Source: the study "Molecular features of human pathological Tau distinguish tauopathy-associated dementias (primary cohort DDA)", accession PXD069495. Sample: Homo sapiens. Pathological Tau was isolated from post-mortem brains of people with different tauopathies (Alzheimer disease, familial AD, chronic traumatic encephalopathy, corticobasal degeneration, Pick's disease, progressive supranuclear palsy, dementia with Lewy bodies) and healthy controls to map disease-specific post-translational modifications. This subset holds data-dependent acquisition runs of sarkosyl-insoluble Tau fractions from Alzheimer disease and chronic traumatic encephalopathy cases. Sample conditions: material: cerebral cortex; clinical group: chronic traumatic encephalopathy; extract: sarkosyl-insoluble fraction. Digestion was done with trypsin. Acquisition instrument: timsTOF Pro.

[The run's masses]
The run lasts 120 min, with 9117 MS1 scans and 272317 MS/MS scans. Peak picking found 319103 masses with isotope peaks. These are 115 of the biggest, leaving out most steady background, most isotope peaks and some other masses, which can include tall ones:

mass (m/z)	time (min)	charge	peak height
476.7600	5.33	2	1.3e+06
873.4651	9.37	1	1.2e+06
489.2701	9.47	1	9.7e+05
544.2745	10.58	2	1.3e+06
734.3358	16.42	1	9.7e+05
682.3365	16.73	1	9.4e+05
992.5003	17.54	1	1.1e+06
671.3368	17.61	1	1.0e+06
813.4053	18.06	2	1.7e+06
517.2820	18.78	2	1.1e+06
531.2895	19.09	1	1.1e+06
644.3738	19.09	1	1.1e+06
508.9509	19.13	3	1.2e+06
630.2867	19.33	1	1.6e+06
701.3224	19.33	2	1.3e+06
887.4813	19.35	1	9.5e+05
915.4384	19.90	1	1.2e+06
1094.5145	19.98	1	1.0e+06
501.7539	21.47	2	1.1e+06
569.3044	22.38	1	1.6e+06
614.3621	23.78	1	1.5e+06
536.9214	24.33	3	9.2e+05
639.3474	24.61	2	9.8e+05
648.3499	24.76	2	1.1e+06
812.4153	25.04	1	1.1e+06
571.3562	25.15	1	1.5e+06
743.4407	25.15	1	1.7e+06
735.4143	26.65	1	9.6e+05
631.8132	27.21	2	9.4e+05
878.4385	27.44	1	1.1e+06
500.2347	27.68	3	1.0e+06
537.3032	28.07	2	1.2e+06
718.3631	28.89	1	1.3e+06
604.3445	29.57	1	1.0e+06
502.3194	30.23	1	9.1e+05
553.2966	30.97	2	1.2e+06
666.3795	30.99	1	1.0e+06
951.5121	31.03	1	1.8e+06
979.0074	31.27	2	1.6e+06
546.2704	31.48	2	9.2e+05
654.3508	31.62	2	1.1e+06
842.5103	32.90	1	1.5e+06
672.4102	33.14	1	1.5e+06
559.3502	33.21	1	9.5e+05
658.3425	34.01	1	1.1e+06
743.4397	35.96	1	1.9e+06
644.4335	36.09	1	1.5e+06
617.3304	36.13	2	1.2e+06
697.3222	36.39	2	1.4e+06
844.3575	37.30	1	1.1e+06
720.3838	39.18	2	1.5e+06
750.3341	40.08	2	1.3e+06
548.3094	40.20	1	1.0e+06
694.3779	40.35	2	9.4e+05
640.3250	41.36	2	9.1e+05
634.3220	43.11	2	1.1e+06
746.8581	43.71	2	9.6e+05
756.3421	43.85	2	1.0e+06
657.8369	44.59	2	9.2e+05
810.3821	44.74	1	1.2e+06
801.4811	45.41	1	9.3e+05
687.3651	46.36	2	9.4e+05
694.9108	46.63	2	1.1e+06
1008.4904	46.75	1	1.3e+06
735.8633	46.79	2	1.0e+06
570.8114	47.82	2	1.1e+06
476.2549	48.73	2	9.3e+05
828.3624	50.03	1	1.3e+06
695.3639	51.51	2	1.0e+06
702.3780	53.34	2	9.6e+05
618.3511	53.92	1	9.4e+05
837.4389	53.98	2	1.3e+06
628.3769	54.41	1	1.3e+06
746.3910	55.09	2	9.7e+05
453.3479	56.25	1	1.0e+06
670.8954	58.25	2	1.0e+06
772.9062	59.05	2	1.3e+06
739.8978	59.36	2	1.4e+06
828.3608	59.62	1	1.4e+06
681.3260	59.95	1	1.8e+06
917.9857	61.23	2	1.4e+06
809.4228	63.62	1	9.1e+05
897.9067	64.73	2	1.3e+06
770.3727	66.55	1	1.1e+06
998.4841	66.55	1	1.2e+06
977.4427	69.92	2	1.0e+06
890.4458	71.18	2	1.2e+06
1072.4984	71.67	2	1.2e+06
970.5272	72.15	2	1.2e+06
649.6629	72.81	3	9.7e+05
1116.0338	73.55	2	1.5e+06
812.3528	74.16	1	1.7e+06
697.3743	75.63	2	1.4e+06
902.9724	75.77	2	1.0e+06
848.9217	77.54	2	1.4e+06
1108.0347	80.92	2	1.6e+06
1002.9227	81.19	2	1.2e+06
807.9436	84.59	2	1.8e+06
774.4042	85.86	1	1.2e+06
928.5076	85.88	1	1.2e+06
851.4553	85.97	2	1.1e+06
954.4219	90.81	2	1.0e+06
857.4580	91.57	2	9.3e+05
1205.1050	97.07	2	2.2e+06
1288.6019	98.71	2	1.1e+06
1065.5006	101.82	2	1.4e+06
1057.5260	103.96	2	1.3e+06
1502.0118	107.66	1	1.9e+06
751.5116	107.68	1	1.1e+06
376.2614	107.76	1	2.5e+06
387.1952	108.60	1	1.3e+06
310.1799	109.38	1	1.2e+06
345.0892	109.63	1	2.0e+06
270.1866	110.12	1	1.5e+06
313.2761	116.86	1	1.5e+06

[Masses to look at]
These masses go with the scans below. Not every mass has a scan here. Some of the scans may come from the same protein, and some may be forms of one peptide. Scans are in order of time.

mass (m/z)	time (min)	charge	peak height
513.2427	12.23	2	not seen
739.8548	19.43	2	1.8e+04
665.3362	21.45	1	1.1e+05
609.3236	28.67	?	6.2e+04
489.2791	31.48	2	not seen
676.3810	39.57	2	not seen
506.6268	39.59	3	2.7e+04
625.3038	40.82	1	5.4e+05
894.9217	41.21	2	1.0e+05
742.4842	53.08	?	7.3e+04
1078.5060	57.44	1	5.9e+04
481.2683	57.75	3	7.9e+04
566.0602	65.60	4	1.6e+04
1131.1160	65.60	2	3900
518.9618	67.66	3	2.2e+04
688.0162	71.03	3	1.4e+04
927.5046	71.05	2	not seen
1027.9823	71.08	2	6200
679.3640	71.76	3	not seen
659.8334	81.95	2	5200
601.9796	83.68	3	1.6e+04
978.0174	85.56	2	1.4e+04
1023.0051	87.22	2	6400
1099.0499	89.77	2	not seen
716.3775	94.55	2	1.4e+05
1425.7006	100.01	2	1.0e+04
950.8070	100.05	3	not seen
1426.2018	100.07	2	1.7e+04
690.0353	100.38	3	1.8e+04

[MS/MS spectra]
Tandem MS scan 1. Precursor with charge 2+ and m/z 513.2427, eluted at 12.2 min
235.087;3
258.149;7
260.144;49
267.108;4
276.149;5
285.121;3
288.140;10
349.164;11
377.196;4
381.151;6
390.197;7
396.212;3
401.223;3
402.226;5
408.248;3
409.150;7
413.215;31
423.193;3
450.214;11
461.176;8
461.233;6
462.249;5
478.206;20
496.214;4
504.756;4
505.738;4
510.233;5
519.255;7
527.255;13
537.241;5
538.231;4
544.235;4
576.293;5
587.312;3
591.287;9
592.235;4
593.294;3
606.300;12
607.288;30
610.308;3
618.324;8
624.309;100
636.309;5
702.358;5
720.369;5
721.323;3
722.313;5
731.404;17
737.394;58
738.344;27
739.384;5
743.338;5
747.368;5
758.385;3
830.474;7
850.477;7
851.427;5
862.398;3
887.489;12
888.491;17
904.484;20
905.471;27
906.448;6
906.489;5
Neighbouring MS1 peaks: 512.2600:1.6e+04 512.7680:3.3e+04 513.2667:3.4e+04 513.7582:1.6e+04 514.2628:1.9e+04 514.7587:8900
Proposed sequence: C(+71.04)INYANEK, probability 0.99
Peak labels: y2-H2O at 258.149 | a2 at 260.144 | b2 at 288.140 | y3 at 390.197 | y4 at 461.233 | y5 at 624.309 | y6-NH3 at 721.323 | y6 at 738.344 | y7 at 851.427

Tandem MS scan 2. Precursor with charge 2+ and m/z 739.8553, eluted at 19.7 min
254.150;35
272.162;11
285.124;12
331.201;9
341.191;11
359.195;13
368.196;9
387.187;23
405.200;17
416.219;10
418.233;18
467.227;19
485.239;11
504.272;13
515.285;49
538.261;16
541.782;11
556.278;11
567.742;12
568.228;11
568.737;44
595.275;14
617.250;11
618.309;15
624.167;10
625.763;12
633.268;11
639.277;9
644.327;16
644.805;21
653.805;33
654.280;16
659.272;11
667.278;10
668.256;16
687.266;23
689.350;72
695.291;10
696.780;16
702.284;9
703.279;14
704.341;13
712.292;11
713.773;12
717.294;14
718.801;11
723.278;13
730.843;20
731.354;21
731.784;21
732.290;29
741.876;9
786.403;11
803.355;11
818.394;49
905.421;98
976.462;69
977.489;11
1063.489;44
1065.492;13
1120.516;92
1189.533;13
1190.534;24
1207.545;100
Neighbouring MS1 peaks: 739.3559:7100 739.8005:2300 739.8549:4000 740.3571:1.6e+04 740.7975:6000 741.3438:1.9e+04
Proposed sequence: ATVSGSASEANVEEK, probability 0.99
Peak labels: b3-H2O at 254.150 | b3 at 272.162 | a4 at 331.201 | b4 at 359.195 | y3-H2O at 387.187 | y3 at 405.200 | b5 at 416.219 | b6-H2O at 485.239 | y4 at 504.272 | b7-H2O at 556.278 | y12-H2O^2 at 595.275 | y5 at 618.309 | y13-H2O^2 at 644.805 | y13^2 at 653.805 | y6 at 689.350 | y14^2 at 704.341 | parent-H2O^2 at 730.843 | y7 at 818.394 | y8 at 905.421 | y9 at 976.462 | y10 at 1063.489 | y11 at 1120.516 | y12-H2O at 1189.533 | y12-NH3 at 1190.534 | y12 at 1207.545

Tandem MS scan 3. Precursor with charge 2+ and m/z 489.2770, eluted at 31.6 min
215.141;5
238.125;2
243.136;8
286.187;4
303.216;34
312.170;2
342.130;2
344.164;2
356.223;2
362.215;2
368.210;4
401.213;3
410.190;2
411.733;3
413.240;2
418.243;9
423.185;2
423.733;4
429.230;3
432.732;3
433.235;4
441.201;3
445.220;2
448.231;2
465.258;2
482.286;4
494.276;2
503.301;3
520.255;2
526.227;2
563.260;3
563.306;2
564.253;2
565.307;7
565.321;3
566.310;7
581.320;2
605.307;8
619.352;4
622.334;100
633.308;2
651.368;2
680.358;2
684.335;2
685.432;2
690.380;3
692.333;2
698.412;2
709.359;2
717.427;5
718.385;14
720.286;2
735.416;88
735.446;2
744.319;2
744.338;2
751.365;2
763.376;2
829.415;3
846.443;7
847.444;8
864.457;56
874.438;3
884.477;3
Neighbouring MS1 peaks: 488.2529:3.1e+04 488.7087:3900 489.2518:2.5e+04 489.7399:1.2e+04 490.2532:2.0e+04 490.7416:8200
Proposed sequence: IEIGFDKR, probability 0.99
Peak labels: a2 at 215.141 | b2 at 243.136 | y2-NH3 at 286.187 | y2 at 303.216 | b3 at 356.223 | y6^2 at 368.210 | y3-NH3 at 401.213 | b4 at 413.240 | y3 at 418.243 | y7-H2O^2 at 423.733 | y7^2 at 432.732 | y4 at 565.307 | y5-NH3 at 605.307 | y5 at 622.334 | y6-NH3 at 718.385 | y6 at 735.416 | y7-H2O at 846.443 | y7-NH3 at 847.444 | y7 at 864.457

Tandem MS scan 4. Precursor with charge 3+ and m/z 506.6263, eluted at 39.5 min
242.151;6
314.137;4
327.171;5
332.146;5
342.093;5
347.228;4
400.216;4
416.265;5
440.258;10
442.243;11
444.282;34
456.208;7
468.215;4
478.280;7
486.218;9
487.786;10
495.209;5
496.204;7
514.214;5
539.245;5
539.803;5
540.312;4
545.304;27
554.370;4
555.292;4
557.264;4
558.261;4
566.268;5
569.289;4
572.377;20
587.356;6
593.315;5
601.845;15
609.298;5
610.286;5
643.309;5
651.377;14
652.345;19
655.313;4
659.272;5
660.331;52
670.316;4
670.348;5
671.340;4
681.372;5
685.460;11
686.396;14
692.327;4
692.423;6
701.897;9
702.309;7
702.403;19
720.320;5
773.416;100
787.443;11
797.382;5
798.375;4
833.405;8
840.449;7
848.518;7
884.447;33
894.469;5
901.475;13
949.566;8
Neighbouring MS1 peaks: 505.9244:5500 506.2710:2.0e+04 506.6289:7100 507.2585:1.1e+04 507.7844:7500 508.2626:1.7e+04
Proposed sequence: LATAT(-18.01)ETYIKPISK, probability 0.35 / LAT(-18.01)ATETYIKPISK, probability 0.35 / LATATE(-18.01)TYIKPISK, probability 0.10
Positional isomers that this scan does not fully resolve.
Peak labels (best match): y3 at 347.228 | b5 at 440.258 | y4 at 444.282 | y9^2 at 539.803 | y5-H2O at 554.370 | b6 at 569.289 | y5 at 572.377 | b7 at 670.348 | y6 at 685.460 | b8 at 833.405 | y7 at 848.518 | y8 at 949.566

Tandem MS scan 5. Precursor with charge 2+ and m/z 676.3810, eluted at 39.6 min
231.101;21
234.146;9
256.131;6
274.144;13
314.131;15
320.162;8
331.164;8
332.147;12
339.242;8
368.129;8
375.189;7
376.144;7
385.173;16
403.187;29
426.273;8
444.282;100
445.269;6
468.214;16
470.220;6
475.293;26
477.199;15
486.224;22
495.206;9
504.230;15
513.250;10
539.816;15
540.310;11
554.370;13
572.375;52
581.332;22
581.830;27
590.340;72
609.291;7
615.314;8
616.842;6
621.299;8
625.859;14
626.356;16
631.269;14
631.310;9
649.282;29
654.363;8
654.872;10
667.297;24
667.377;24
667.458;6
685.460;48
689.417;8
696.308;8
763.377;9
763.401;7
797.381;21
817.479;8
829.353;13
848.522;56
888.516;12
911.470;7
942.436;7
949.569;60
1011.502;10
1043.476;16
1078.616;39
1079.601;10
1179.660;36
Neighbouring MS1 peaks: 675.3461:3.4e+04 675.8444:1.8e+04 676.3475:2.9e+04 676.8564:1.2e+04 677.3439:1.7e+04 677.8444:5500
Proposed sequence: TATETYIKPISK, probability 0.99
Peak labels: y2 at 234.146 | b3-H2O at 256.131 | b3 at 274.144 | int. TET at 332.147 | int. IKP at 339.242 | a4 at 375.189 | b4-H2O at 385.173 | b4 at 403.187 | y4-H2O at 426.273 | y4 at 444.282 | y8^2 at 475.293 | b5-H2O at 486.224 | int. TETY at 495.206 | b5 at 504.230 | y9^2 at 539.816 | y5-H2O at 554.370 | y5 at 572.375 | y10-H2O^2 at 581.332 | y10-NH3^2 at 581.830 | y10^2 at 590.340 | y11-H2O^2 at 616.842 | y11^2 at 625.859 | y11^2 iso1 at 626.356 | b6-H2O at 649.282 | b6 at 667.297 | parent-H2O^2 at 667.377 | y6-H2O at 667.458 | y6 at 685.460 | y7 at 848.522 | y8 at 949.569 | y9 at 1078.616 | y10 at 1179.660

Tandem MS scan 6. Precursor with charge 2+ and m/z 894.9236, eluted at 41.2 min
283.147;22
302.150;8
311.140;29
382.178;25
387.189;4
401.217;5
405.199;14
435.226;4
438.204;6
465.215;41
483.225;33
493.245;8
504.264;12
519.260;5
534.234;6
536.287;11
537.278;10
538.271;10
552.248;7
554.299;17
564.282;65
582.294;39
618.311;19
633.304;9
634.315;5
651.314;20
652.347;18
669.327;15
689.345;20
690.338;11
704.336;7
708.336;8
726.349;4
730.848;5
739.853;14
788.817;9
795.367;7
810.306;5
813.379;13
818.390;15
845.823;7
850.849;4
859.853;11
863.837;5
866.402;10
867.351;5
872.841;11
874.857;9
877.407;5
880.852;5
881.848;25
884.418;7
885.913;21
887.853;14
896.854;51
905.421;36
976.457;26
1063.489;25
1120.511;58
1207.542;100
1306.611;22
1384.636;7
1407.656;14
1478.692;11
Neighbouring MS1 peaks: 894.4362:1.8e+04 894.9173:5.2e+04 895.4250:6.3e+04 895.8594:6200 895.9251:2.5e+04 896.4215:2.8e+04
Compared with scan 2, the neutral mass is about 310.14 Da heavier. The peaks in common include scan 2's y6, y7, y8, y9, y10, y11, y12 and y14^2. Moved by the same mass: that scan's b3 to 582.294 (b5 here), b4 to 669.327 (b6 here), b5 to 726.349 (b7 here).
Proposed sequence: YFATVSGSASEANVEEK, probability 0.99
Peak labels: a2 at 283.147 | b2 at 311.140 | b3 at 382.178 | y3-H2O at 387.189 | y3 at 405.199 | b4-H2O at 465.215 | b4 at 483.225 | y4 at 504.264 | y11-NH3^2 at 552.248 | a5 at 554.299 | b5-H2O at 564.282 | b5 at 582.294 | y5 at 618.311 | b6-H2O at 651.314 | b6 at 669.327 | y6 at 689.345 | y14^2 at 704.336 | b7-H2O at 708.336 | b7 at 726.349 | y15-H2O^2 at 730.848 | y15^2 at 739.853 | b8-H2O at 795.367 | b8 at 813.379 | y7 at 818.390 | b9-H2O at 866.402 | b9 at 884.418 | parent-H2O^2 at 885.913 | y8 at 905.421 | y9 at 976.457 | y10 at 1063.489 | y11 at 1120.511 | y12 at 1207.542 | y13 at 1306.611 | b14 at 1384.636 | y14 at 1407.656 | y15 at 1478.692

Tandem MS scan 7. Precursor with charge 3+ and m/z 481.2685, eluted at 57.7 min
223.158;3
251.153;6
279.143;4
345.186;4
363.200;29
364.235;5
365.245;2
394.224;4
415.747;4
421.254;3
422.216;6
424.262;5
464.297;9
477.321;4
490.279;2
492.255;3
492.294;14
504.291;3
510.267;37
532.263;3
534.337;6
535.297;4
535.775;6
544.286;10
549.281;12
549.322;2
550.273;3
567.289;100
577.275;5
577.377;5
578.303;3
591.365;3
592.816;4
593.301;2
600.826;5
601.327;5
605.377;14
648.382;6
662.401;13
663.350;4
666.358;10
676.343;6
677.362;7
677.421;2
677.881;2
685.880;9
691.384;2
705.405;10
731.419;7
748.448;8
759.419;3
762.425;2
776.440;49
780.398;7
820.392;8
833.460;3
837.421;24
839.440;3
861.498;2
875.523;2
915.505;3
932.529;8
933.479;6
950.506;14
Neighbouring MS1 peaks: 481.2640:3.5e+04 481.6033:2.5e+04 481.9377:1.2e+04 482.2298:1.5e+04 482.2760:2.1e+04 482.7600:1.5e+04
Proposed sequence: AGILHLGNVGFTSR, probability 0.99
Peak labels: y3-H2O at 345.186 | y3 at 363.200 | int. ILH at 364.235 | int. GILH at 421.254 | int. HLGN at 422.216 | a5 at 464.297 | int. ILHL at 477.321 | y4-H2O at 492.255 | b5 at 492.294 | y4 at 510.267 | y10-NH3^2 at 535.775 | y10^2 at 544.286 | y5-H2O at 549.281 | y5 at 567.289 | y11^2 at 600.826 | y11^2 iso1 at 601.327 | b6 at 605.377 | b7 at 662.401 | y6 at 666.358 | y13-NH3^2 at 677.362 | y13^2 at 685.880 | a8 at 748.448 | b8-NH3 at 759.419 | b8 at 776.440 | y7 at 780.398 | y8-NH3 at 820.392 | y8 at 837.421 | b10-NH3 at 915.505 | b10 at 932.529 | y9-NH3 at 933.479 | y9 at 950.506

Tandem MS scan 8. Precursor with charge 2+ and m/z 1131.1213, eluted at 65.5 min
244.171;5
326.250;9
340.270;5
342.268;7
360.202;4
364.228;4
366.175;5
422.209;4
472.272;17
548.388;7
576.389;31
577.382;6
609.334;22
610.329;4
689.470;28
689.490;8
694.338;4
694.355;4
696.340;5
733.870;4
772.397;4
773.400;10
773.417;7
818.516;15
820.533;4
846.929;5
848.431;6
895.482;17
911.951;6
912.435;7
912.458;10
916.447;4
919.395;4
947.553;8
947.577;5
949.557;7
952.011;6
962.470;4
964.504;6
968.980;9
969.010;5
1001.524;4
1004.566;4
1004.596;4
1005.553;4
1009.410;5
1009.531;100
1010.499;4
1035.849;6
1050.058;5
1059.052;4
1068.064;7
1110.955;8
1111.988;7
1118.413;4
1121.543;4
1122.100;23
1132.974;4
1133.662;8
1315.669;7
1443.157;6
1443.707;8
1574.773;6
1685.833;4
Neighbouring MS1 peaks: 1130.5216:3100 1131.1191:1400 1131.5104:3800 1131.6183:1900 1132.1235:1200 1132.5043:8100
Proposed sequence: VLLLHLEEGKDLEYHLDPK, probability 0.99
Peak labels: int. HLD at 366.175 | y4 at 472.272 | a5 at 548.388 | b5 at 576.389 | y5 at 609.334 | b6 at 689.470 | y6 at 772.397 | b7 at 818.516 | b15^2 at 895.482 | y15^2 at 911.951 | y15^2 iso1 at 912.458 | b8 at 947.553 | b16^2 at 952.011 | b9 at 1004.566 | b17^2 at 1009.531 | parent-H2O^2 at 1122.100 | y12 at 1443.707 | y14 at 1685.833

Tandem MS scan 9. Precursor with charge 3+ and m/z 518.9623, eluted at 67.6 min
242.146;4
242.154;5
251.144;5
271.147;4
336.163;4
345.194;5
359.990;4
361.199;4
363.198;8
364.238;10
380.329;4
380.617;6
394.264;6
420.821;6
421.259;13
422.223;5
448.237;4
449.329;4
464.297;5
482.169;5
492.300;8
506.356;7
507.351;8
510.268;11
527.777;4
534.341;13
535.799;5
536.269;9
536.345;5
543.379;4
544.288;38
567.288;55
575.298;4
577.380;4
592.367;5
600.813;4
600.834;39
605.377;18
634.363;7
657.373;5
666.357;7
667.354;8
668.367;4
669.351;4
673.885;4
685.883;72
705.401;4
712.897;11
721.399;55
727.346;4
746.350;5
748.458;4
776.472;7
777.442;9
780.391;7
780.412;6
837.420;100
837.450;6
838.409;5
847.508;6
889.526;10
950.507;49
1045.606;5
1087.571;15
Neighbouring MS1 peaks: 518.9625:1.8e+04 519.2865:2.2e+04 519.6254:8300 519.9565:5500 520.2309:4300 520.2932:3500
Relative to scan 7, the neutral mass is about 113.08 Da heavier. Recurring here: scan 7's y5, y6, y7, y8, y9, y10^2, y11^2 and y13^2. Shifted by that mass: that scan's b5 to 605.377 (b6 here), b8 to 889.526 (b9 here), b10 to 1045.606 (b11 here).
Proposed sequence: LAGILHLGNVGFTSR, probability 0.99
Peak labels: b3 at 242.154 | y3-H2O at 345.194 | y3 at 363.198 | int. GILH at 421.259 | y4 at 510.268 | y10^2 at 544.288 | y5 at 567.288 | a6 at 577.380 | y11^2 at 600.834 | b6 at 605.377 | y12^2 at 657.373 | y6 at 666.357 | y13^2 at 685.883 | y14-NH3^2 at 712.897 | y14^2 at 721.399 | y7 at 780.391 | y8 at 837.420 | b9 at 889.526 | y9 at 950.507 | b11 at 1045.606 | y10 at 1087.571

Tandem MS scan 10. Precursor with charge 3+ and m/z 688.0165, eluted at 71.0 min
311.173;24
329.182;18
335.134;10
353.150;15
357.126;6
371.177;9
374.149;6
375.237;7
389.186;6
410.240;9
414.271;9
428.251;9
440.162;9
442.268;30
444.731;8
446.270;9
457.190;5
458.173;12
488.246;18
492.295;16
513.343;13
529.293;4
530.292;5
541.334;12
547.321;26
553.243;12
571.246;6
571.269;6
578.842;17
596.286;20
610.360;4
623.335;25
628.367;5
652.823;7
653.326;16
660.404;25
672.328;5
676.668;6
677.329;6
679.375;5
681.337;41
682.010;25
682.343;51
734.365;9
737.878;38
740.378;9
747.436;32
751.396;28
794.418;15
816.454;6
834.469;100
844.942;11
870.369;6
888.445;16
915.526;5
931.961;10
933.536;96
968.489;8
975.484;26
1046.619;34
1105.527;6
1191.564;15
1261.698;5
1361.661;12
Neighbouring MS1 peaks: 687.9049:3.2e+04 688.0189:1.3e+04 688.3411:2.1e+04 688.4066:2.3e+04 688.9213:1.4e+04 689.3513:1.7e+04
Proposed sequence: QAC(+71.04)TLLGISESHQMGIFR, probability 0.99
Peak labels: b3-NH3 at 357.126 | int. C(+71.04)TL-H2O at 371.177 | b3 at 374.149 | int. C(+71.04)TL at 389.186 | y7^2 at 444.731 | b4-H2O at 457.190 | b4-NH3 at 458.173 | y8^2 at 488.246 | y4 at 492.295 | b5-NH3 at 571.246 | y10^2 at 596.286 | y5 at 623.335 | y11^2 at 652.823 | y12-H2O^2 at 672.328 | y12^2 at 681.337 | parent-H2O^3 at 682.010 | parent-NH3^3 at 682.343 | y6-NH3 at 734.365 | y13^2 at 737.878 | b7-H2O at 740.378 | y6 at 751.396 | y14^2 at 794.418 | y15^2 at 844.942 | y7 at 888.445 | y16^2 at 931.961 | y8 at 975.484 | y10 at 1191.564 | y12 at 1361.661

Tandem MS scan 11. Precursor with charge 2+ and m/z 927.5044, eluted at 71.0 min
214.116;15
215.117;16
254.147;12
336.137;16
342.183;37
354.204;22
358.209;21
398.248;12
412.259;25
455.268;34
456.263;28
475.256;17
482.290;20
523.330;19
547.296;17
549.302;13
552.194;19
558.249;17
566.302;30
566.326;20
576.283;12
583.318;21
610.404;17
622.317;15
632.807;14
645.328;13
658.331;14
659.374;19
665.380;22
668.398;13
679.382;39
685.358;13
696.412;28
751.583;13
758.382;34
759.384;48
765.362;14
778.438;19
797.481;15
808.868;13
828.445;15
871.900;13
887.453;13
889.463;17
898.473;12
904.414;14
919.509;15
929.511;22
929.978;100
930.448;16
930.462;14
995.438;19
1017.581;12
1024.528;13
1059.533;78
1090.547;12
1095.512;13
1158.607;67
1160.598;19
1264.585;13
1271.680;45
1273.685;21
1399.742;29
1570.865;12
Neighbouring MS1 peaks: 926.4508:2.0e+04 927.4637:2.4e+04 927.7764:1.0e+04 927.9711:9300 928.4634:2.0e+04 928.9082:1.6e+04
Proposed sequence: AAAALGQLFEGM(+15.99)KAFKGK, probability 0.90
Peak labels: b3 at 214.116 | b5 at 398.248 | int. LGQL at 412.259 | b6 at 455.268 | b7-NH3 at 566.302 | b7 at 583.318 | b8-NH3 at 679.382 | b8 at 696.412 | y10 at 1158.607 | y11 at 1271.680 | y12 at 1399.742

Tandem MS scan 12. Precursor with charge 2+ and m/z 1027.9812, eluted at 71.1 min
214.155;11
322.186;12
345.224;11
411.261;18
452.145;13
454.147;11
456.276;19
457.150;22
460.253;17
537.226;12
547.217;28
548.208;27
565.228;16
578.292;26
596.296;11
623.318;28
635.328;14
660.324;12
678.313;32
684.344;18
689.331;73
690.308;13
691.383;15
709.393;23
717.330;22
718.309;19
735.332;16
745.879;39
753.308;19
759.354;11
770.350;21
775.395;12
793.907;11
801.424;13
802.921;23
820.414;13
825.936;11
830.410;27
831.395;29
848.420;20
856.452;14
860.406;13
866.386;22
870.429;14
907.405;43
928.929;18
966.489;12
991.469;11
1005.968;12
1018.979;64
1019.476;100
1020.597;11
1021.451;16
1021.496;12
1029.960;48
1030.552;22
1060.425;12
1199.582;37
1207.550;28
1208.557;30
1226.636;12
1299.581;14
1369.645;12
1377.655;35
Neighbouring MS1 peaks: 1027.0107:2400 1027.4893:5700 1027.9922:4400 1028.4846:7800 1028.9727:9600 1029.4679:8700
Proposed sequence: QAC(+47.98)TLLGISESHQM(+15.99)GIFR, probability 0.35
Peak labels: y2 at 322.186 | b4 at 452.145 | b5-H2O at 547.217 | b5-NH3 at 548.208 | b5 at 565.228 | b6 at 678.313 | y12^2 at 689.331 | b7-H2O at 717.330 | b7-NH3 at 718.309 | b7 at 735.332 | y13^2 at 745.879 | y14-NH3^2 at 793.907 | b8-H2O at 830.410 | b8-NH3 at 831.395 | b8 at 848.420 | y8 at 991.469 | parent-H2O^2 at 1018.979 | parent-NH3^2 at 1019.476 | y10 at 1207.550 | y10 iso1 at 1208.557 | y12 at 1377.655

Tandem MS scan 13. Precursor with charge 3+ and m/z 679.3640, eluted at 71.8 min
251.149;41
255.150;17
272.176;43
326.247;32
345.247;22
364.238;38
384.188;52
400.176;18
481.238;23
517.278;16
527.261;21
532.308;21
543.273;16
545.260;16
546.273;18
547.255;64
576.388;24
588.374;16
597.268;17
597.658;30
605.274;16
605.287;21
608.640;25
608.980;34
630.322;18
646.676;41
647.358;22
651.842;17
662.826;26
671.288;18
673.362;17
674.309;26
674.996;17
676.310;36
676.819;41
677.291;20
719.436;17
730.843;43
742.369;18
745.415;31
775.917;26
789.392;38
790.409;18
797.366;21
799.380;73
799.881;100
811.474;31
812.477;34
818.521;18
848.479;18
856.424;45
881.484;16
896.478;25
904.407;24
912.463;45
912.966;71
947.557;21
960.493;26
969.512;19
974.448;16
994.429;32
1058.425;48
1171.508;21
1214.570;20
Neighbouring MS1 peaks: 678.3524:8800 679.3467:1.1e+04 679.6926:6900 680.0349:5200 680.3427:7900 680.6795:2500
Relative to scan 8, this peptide measures about 225.16 Da lighter. Recurring here: that scan's b5, b7 and b8. Shifted by that mass, divided by the ion's charge: scan 8's y15^2 to 799.380 (y13^2 here).
Proposed sequence: VLLLHLEEGKDLEYHLD, probability 0.99
Peak labels: b3 at 326.247 | int. LLH at 364.238 | y3 at 384.188 | y9^2 at 545.260 | y4 at 547.255 | b5 at 576.388 | parent-H2O^3 at 673.362 | y11^2 at 674.309 | y12^2 at 730.843 | b13^2 at 745.415 | y6 at 789.392 | y13^2 at 799.380 | y13^2 iso1 at 799.881 | b7 at 818.521 | y7 at 904.407 | y15^2 at 912.463 | y15^2 iso1 at 912.966 | b8 at 947.557 | y16-NH3^2 at 960.493

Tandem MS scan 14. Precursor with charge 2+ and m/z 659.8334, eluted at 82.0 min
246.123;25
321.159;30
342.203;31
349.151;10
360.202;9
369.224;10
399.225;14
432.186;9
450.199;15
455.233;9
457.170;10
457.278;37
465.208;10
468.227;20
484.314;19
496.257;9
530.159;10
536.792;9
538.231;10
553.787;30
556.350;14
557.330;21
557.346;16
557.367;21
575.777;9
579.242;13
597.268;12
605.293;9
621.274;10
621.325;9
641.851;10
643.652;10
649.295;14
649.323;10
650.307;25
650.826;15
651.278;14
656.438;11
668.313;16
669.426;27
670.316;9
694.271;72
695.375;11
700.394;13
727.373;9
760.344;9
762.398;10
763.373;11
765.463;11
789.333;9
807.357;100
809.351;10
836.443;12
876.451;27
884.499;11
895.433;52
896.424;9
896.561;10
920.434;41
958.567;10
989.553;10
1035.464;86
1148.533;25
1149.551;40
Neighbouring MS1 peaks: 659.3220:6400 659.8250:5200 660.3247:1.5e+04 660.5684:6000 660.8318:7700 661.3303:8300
Proposed sequence: GILDLLDEEC(+71.04)K, probability 0.99
Peak labels: y2 at 321.159 | int. ILD at 342.203 | b4 at 399.225 | y3-H2O at 432.186 | y3 at 450.199 | y4 at 579.242 | parent-H2O^2 at 650.826 | y5 at 694.271 | y6-H2O at 789.333 | y6 at 807.357 | y7 at 920.434 | y8 at 1035.464 | y9 at 1148.533

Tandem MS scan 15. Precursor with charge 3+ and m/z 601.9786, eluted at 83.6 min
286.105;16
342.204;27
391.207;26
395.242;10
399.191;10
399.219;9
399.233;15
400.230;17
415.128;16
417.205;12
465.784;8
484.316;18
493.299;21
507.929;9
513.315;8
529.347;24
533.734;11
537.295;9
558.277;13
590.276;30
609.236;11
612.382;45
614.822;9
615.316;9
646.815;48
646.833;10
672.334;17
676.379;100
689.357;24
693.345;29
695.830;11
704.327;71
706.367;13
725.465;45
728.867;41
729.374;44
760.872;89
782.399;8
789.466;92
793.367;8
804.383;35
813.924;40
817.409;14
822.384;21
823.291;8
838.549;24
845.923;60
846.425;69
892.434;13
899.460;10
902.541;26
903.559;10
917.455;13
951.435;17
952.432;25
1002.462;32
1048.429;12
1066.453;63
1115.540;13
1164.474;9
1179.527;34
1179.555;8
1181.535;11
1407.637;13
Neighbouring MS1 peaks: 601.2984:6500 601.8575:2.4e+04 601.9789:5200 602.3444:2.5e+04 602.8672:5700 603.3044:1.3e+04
Proposed sequence: LGILDLLDEEC(+71.04)KM(+15.99)PK, probability 0.99
Peak labels: int. ILD at 342.204 | y3 at 391.207 | y8^2 at 533.734 | y9-CH4SO^2 at 558.277 | y9^2 at 590.276 | y10^2 at 646.815 | y11-CH4SO^2 at 672.334 | y5 at 693.345 | y11^2 at 704.327 | y12-CH4SO^2 at 728.867 | y12-CH4SO^2 iso1 at 729.374 | y12^2 at 760.872 | y6-H2O at 804.383 | y14-CH4SO^2 at 813.924 | y13^2 at 817.409 | y6 at 822.384 | y14^2 at 845.923 | y14^2 iso1 at 846.425 | y7 at 951.435 | y8-CH4SO at 1002.462 | y8-H2O at 1048.429 | y8 at 1066.453 | y9-CH4SO at 1115.540 | y9 at 1179.527 | y11 at 1407.637

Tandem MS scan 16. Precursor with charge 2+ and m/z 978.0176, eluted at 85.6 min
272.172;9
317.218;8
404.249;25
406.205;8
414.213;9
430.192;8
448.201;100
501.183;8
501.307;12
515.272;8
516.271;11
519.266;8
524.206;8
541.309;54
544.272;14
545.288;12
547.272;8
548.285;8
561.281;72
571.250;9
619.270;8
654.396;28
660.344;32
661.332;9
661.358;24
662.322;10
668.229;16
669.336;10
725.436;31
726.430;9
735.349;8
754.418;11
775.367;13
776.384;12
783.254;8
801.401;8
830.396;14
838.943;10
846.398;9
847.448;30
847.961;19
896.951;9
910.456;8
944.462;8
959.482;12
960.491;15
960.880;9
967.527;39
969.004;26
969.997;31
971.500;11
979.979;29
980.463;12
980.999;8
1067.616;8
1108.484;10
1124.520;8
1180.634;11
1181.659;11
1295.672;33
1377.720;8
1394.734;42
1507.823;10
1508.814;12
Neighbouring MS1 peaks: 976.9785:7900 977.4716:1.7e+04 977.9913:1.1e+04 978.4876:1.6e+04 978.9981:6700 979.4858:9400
Proposed sequence: FNWIVDNVNQALHSAVK, probability 0.99
Peak labels: y3 at 317.218 | y4 at 404.249 | int. NWI at 414.213 | b3-H2O at 430.192 | b3 at 448.201 | y5 at 541.309 | b4 at 561.281 | y6 at 654.396 | b5 at 660.344 | y7 at 725.436 | y14^2 at 754.418 | b6 at 775.367 | b13^2 at 776.384 | y15-NH3^2 at 838.943 | y15^2 at 847.448 | y9 at 967.527 | parent-H2O^2 at 969.004 | y11 at 1180.634 | y12 at 1295.672 | y13-NH3 at 1377.720 | y13 at 1394.734 | y14 at 1507.823 | y14 iso1 at 1508.814

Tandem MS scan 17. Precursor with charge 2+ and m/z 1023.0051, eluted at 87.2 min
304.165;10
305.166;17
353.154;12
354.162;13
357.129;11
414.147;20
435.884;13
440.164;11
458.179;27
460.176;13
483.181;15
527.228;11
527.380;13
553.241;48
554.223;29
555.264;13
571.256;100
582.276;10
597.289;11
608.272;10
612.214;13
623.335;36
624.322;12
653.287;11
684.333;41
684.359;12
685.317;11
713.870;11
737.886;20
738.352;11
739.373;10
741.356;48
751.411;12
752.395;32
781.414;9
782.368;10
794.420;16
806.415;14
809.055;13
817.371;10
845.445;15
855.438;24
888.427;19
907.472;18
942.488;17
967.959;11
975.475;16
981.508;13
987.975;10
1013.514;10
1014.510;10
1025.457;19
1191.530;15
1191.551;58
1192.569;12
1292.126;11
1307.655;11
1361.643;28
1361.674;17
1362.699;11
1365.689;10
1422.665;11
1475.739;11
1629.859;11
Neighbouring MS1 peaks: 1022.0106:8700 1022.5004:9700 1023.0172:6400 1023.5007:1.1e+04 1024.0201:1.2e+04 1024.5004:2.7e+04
Against scan 10, the neutral mass is about 17.03 Da lighter. The peaks in common include that scan's y5, y8, y10, y12, y13^2 and y14^2.
Proposed sequence: (-17.03)-QAC(+71.04)TLLGISESHQMGIFR, probability 0.90
Peak labels: y2-NH3 at 305.166 | b3 at 357.129 | b4-H2O at 440.164 | b4 at 458.179 | b5-H2O at 553.241 | b5-NH3 at 554.223 | b5 at 571.256 | y5 at 623.335 | b6 at 684.333 | y13^2 at 737.886 | b7 at 741.356 | y14^2 at 794.420 | y8 at 975.475 | y10 at 1191.551 | y12 at 1361.674 | b13 at 1422.665

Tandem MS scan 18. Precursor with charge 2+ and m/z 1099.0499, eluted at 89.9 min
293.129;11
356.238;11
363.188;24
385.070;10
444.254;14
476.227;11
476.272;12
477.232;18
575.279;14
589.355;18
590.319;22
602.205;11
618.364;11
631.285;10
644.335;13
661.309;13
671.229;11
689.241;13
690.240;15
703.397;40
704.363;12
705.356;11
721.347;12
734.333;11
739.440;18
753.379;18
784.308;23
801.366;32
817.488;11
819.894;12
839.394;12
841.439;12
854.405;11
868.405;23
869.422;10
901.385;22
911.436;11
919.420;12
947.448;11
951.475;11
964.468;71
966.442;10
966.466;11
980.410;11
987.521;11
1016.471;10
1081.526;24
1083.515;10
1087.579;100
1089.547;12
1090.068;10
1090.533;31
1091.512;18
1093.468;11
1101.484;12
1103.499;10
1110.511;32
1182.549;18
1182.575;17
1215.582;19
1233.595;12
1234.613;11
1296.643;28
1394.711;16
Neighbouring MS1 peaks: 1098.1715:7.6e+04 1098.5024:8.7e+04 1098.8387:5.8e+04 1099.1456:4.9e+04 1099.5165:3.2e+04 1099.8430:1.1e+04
Proposed sequence: TLIDFYDNQPC(+71.04)INLIESK, probability 0.90
Peak labels: y3 at 363.188 | y4 at 476.272 | y5 at 589.355 | b5 at 590.319 | y6 at 703.397 | b6 at 753.379 | b7 at 868.405 | y9 at 1087.579 | parent-NH3^2 at 1090.533 | b9 at 1110.511

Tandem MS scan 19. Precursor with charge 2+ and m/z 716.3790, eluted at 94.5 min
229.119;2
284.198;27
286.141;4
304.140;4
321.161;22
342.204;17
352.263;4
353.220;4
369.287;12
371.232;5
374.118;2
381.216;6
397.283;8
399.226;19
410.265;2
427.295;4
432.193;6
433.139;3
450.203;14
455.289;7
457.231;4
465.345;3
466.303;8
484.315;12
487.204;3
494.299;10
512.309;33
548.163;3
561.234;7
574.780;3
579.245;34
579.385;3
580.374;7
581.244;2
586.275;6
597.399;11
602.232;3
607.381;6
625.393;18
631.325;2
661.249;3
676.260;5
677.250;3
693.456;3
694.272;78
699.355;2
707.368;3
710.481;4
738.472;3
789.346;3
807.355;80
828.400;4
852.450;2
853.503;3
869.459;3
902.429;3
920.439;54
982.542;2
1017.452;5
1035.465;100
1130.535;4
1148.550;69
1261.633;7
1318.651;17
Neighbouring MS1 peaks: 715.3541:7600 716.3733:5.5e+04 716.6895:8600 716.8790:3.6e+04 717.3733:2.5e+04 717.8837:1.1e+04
Relative to scan 14, the neutral mass is about 113.09 Da heavier. Shared peaks include that scan's y2, y3, y4, y5, y6, y7, y8 and y9. Shifted by that mass: that scan's b4 to 512.309 (b5 here).
Proposed sequence: LGILDLLDEEC(+71.04)K, probability 0.99
Peak labels: int. LD at 229.119 | b3 at 284.198 | y2 at 321.161 | int. ILD at 342.204 | a4 at 369.287 | int. DEE at 374.118 | b4 at 397.283 | int. GILD at 399.226 | y3-H2O at 432.193 | int. EEC(+71.04) at 433.139 | y3 at 450.203 | int. ILDL at 455.289 | int. DLLD at 457.231 | a5 at 484.315 | int. LDEE at 487.204 | b5-H2O at 494.299 | b5 at 512.309 | int. DEEC(+71.04) at 548.163 | y4-H2O at 561.234 | y9^2 at 574.780 | y4 at 579.245 | a6 at 597.399 | b6-H2O at 607.381 | b6 at 625.393 | y10^2 at 631.325 | y5-H2O at 676.260 | y5-NH3 at 677.250 | y5 at 694.272 | parent-H2O^2 at 707.368 | a7 at 710.481 | b7 at 738.472 | y6-H2O at 789.346 | y6 at 807.355 | b8 at 853.503 | y7-H2O at 902.429 | y7 at 920.439 | b9 at 982.542 | y8-H2O at 1017.452 | y8 at 1035.465 | y9-H2O at 1130.535 | y9 at 1148.550 | y10 at 1261.633 | y11 at 1318.651

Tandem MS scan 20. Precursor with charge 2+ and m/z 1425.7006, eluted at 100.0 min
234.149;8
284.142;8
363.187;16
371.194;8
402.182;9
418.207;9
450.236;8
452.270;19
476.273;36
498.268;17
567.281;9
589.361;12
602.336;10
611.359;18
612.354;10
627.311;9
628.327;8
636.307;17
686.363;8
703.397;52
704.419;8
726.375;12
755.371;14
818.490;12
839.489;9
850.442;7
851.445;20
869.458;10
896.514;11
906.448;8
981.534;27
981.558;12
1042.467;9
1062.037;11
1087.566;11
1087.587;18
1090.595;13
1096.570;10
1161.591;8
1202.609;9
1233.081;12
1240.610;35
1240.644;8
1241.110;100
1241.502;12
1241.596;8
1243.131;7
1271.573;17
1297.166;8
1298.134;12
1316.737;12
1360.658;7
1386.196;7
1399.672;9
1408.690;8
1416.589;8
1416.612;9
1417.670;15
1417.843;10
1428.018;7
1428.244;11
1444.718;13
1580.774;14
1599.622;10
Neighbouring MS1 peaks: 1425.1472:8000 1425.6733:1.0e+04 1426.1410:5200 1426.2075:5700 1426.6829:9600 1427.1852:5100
Compared with scan 18, this peptide measures about 653.30 Da heavier. The peaks in common include scan 18's y3, y4, y5, y6 and y9.
Proposed sequence: EQIPWTLIDFYDNQPC(+71.04)INLIESK, probability 0.99
Peak labels: y2 at 234.149 | y3 at 363.187 | b3 at 371.194 | int. C(+71.04)IN at 402.182 | b4-H2O at 450.236 | y4 at 476.273 | y5 at 589.361 | int. PWTLI at 611.359 | b5-H2O at 636.307 | y6-NH3 at 686.363 | y6 at 703.397 | b6 at 755.371 | b7-H2O at 850.442 | b7-NH3 at 851.445 | b8 at 981.534 | y9 at 1087.587 | b9 at 1096.570 | y20^2 at 1240.610 | y20^2 iso1 at 1241.110 | y21^2 at 1297.166 | y12 at 1444.718

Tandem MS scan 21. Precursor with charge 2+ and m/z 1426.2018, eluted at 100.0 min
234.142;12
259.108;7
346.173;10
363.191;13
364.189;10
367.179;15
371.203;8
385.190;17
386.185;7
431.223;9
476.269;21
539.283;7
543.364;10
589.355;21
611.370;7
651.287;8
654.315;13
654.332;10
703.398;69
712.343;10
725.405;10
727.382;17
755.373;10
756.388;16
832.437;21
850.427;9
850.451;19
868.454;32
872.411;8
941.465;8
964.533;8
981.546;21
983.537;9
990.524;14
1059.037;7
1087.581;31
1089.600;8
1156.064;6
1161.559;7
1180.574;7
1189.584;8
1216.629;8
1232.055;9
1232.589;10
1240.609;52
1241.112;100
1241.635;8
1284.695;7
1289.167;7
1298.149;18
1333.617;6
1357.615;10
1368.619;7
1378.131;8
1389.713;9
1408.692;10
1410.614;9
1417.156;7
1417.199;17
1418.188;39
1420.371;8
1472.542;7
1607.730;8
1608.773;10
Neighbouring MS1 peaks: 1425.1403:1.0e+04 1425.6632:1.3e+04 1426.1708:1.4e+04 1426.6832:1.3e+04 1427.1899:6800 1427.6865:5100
Compared with scan 20, the neutral mass is about 1.00 Da heavier. Recurring here: that scan's b6, b8, y2, y3, y4, y5, y6 and y9. Shifted by that mass, divided by the ion's charge: that scan's y20^2 to 1241.112.
Proposed sequence: EQIPWTLIDFYDNQ(+0.98)PC(+71.04)INLIESK, probability 0.70 / EQIPWTLIDFYDN(+0.98)QPC(+71.04)INLIESK, probability 0.25
Positional isomers that this scan does not fully resolve.
Peak labels (best match): y2 at 234.142 | y3 at 363.191 | int. PWT-H2O at 367.179 | int. PWT at 385.190 | y4 at 476.269 | y5 at 589.355 | b5 at 654.332 | y6 at 703.398 | int. PC(+71.04)INLI at 725.405 | a6 at 727.382 | b6 at 755.373 | b7-H2O at 850.451 | b7 at 868.454 | b8 at 981.546 | y8 at 990.524 | y9 at 1087.581 | y10 at 1216.629 | y20-NH3^2 at 1232.589 | y20^2 at 1241.112 | parent-H2O^2 at 1417.199 | y13 at 1608.773

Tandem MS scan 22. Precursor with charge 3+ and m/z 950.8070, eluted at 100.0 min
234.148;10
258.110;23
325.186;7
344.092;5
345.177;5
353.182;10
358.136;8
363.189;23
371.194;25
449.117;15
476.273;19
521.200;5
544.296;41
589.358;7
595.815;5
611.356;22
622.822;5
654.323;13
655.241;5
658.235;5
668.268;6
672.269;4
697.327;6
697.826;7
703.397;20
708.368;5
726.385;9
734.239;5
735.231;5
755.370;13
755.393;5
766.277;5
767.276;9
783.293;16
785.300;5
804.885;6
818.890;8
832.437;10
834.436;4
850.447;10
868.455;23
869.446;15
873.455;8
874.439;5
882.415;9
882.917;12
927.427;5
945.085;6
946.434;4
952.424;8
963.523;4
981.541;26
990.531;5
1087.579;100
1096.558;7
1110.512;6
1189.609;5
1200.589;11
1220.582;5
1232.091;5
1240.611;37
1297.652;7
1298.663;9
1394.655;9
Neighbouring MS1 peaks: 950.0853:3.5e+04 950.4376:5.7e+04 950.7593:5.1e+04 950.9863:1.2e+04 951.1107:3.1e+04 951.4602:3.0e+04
The same neutral mass as scan 20, at another charge and at about the same time. Recurring here: that scan's b9, y2, y3, y4, y5, y6, y9 and y20^2.
Proposed sequence: EQIPWTLIDFYDNQPC(+71.04)INLIESK, probability 0.99
Peak labels: y2 at 234.148 | b2 at 258.110 | y3-H2O at 345.177 | b3-H2O at 353.182 | int. DNQ at 358.136 | y3 at 363.189 | b3 at 371.194 | y4 at 476.273 | int. YDNQ at 521.200 | y9^2 at 544.296 | y5 at 589.358 | int. PWTLI at 611.356 | b5 at 654.323 | y6 at 703.397 | int. PWTLID at 726.385 | b6 at 755.370 | b7-H2O at 850.447 | b7 at 868.455 | b8-H2O at 963.523 | b8 at 981.541 | y8 at 990.531 | y9 at 1087.579 | b9 at 1096.558 | y20-NH3^2 at 1232.091 | y20^2 at 1240.611

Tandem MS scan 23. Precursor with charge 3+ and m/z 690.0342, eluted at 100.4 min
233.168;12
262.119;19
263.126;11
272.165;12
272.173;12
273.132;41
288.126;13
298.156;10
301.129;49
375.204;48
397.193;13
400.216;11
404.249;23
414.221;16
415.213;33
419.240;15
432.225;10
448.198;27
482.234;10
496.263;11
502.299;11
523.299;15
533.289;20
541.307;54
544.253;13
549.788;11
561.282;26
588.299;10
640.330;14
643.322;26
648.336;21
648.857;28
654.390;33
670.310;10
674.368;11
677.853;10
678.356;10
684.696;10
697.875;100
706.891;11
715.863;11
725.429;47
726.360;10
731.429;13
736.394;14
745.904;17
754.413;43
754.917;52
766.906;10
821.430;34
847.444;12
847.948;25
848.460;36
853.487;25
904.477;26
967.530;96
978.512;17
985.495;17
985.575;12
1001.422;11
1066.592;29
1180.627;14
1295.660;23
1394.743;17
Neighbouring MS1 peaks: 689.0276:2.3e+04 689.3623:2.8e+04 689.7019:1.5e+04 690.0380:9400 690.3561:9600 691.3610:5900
Compared with scan 16, the neutral mass is about 113.06 Da heavier. Shared peaks include that scan's y6, y7, y9, y11, y12, y13, y14^2 and y15^2.
Proposed sequence: LFNWIVDNVNQALHSAVK, probability 0.99
Peak labels: a2 at 233.168 | int. FN at 262.119 | int. NW-CO at 273.132 | int. NW at 301.129 | b3 at 375.204 | y4 at 404.249 | int. FNW at 448.198 | y5-H2O at 523.299 | a4 at 533.289 | y5 at 541.307 | b4-NH3 at 544.253 | b4 at 561.282 | y12^2 at 648.336 | y6 at 654.390 | b5 at 674.368 | y13^2 at 697.875 | y7 at 725.429 | y14-NH3^2 at 745.904 | y14^2 at 754.413 | y14^2 iso1 at 754.917 | y15^2 at 847.444 | y8 at 853.487 | y16^2 at 904.477 | y9 at 967.530 | b8-NH3 at 985.495 | y10 at 1066.592 | y11 at 1180.627 | y12 at 1295.660 | y13 at 1394.743

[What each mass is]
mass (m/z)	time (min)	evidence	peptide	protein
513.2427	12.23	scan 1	C(+71.04)INYANEK	MYO5A (or a close relative)
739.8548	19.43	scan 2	ATVSGSASEANVEEK	MYO5A
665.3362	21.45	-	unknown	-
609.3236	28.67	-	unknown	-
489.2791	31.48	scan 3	IEIGFDKR	MYO5A
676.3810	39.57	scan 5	TATETYIKPISK	MYO5A
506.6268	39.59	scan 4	LATAT(-18.01)ETYIKPISK (site uncertain)	MYO5A
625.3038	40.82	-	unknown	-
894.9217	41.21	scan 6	YFATVSGSASEANVEEK	MYO5A
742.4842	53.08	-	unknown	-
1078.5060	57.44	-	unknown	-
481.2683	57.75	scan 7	AGILHLGNVGFTSR	MYO5A
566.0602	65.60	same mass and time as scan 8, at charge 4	VLLLHLEEGKDLEYHLDPK	MYO5A
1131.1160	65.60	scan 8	VLLLHLEEGKDLEYHLDPK	MYO5A
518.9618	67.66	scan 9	LAGILHLGNVGFTSR	MYO5A
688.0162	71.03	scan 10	QAC(+71.04)TLLGISESHQMGIFR	MYO5A
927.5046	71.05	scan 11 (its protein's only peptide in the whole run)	AAAALGQLFEGM(+15.99)KAFKGK	BCAT2 (rests on one peptide)
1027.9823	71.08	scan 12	QAC(+47.98)TLLGISESHQM(+15.99)GIFR (only a guess)	MYO5A, if the peptide is right
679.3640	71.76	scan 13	VLLLHLEEGKDLEYHLD	MYO5A
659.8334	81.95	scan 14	GILDLLDEEC(+71.04)K	MYO5A (or a close relative)
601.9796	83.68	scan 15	LGILDLLDEEC(+71.04)KM(+15.99)PK	MYO5A
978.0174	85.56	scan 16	FNWIVDNVNQALHSAVK	MYO5A
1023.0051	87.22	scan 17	(-17.03)-QAC(+71.04)TLLGISESHQMGIFR	MYO5A
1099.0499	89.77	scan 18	TLIDFYDNQPC(+71.04)INLIESK	MYO5A
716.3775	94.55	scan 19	LGILDLLDEEC(+71.04)K	MYO5A (or a close relative)
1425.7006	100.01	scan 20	EQIPWTLIDFYDNQPC(+71.04)INLIESK	MYO5A
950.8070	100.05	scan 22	EQIPWTLIDFYDNQPC(+71.04)INLIESK	MYO5A
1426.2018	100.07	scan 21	EQIPWTLIDFYDNQ(+0.98)PC(+71.04)INLIESK (site uncertain)	MYO5A
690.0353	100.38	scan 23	LFNWIVDNVNQALHSAVK	MYO5A

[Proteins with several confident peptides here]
- Scans 1, 2, 3, 4, 5, 6, 7, 8, 9, 10, 13, 14, 15, 16, 17, 18, 19, 20, 21, 22 and 23: 18 peptides of Unconventional myosin-Va (MYO5A, Q9Y4I1). These scans cover residues 37-55, 179-195, 224-231, 310-327, 329-343, 380-393, 411-428, 453-460 and 480-517 of its 1855 residues. 3 of the peptides could also come from a close relative. Scan 12 may belong here too.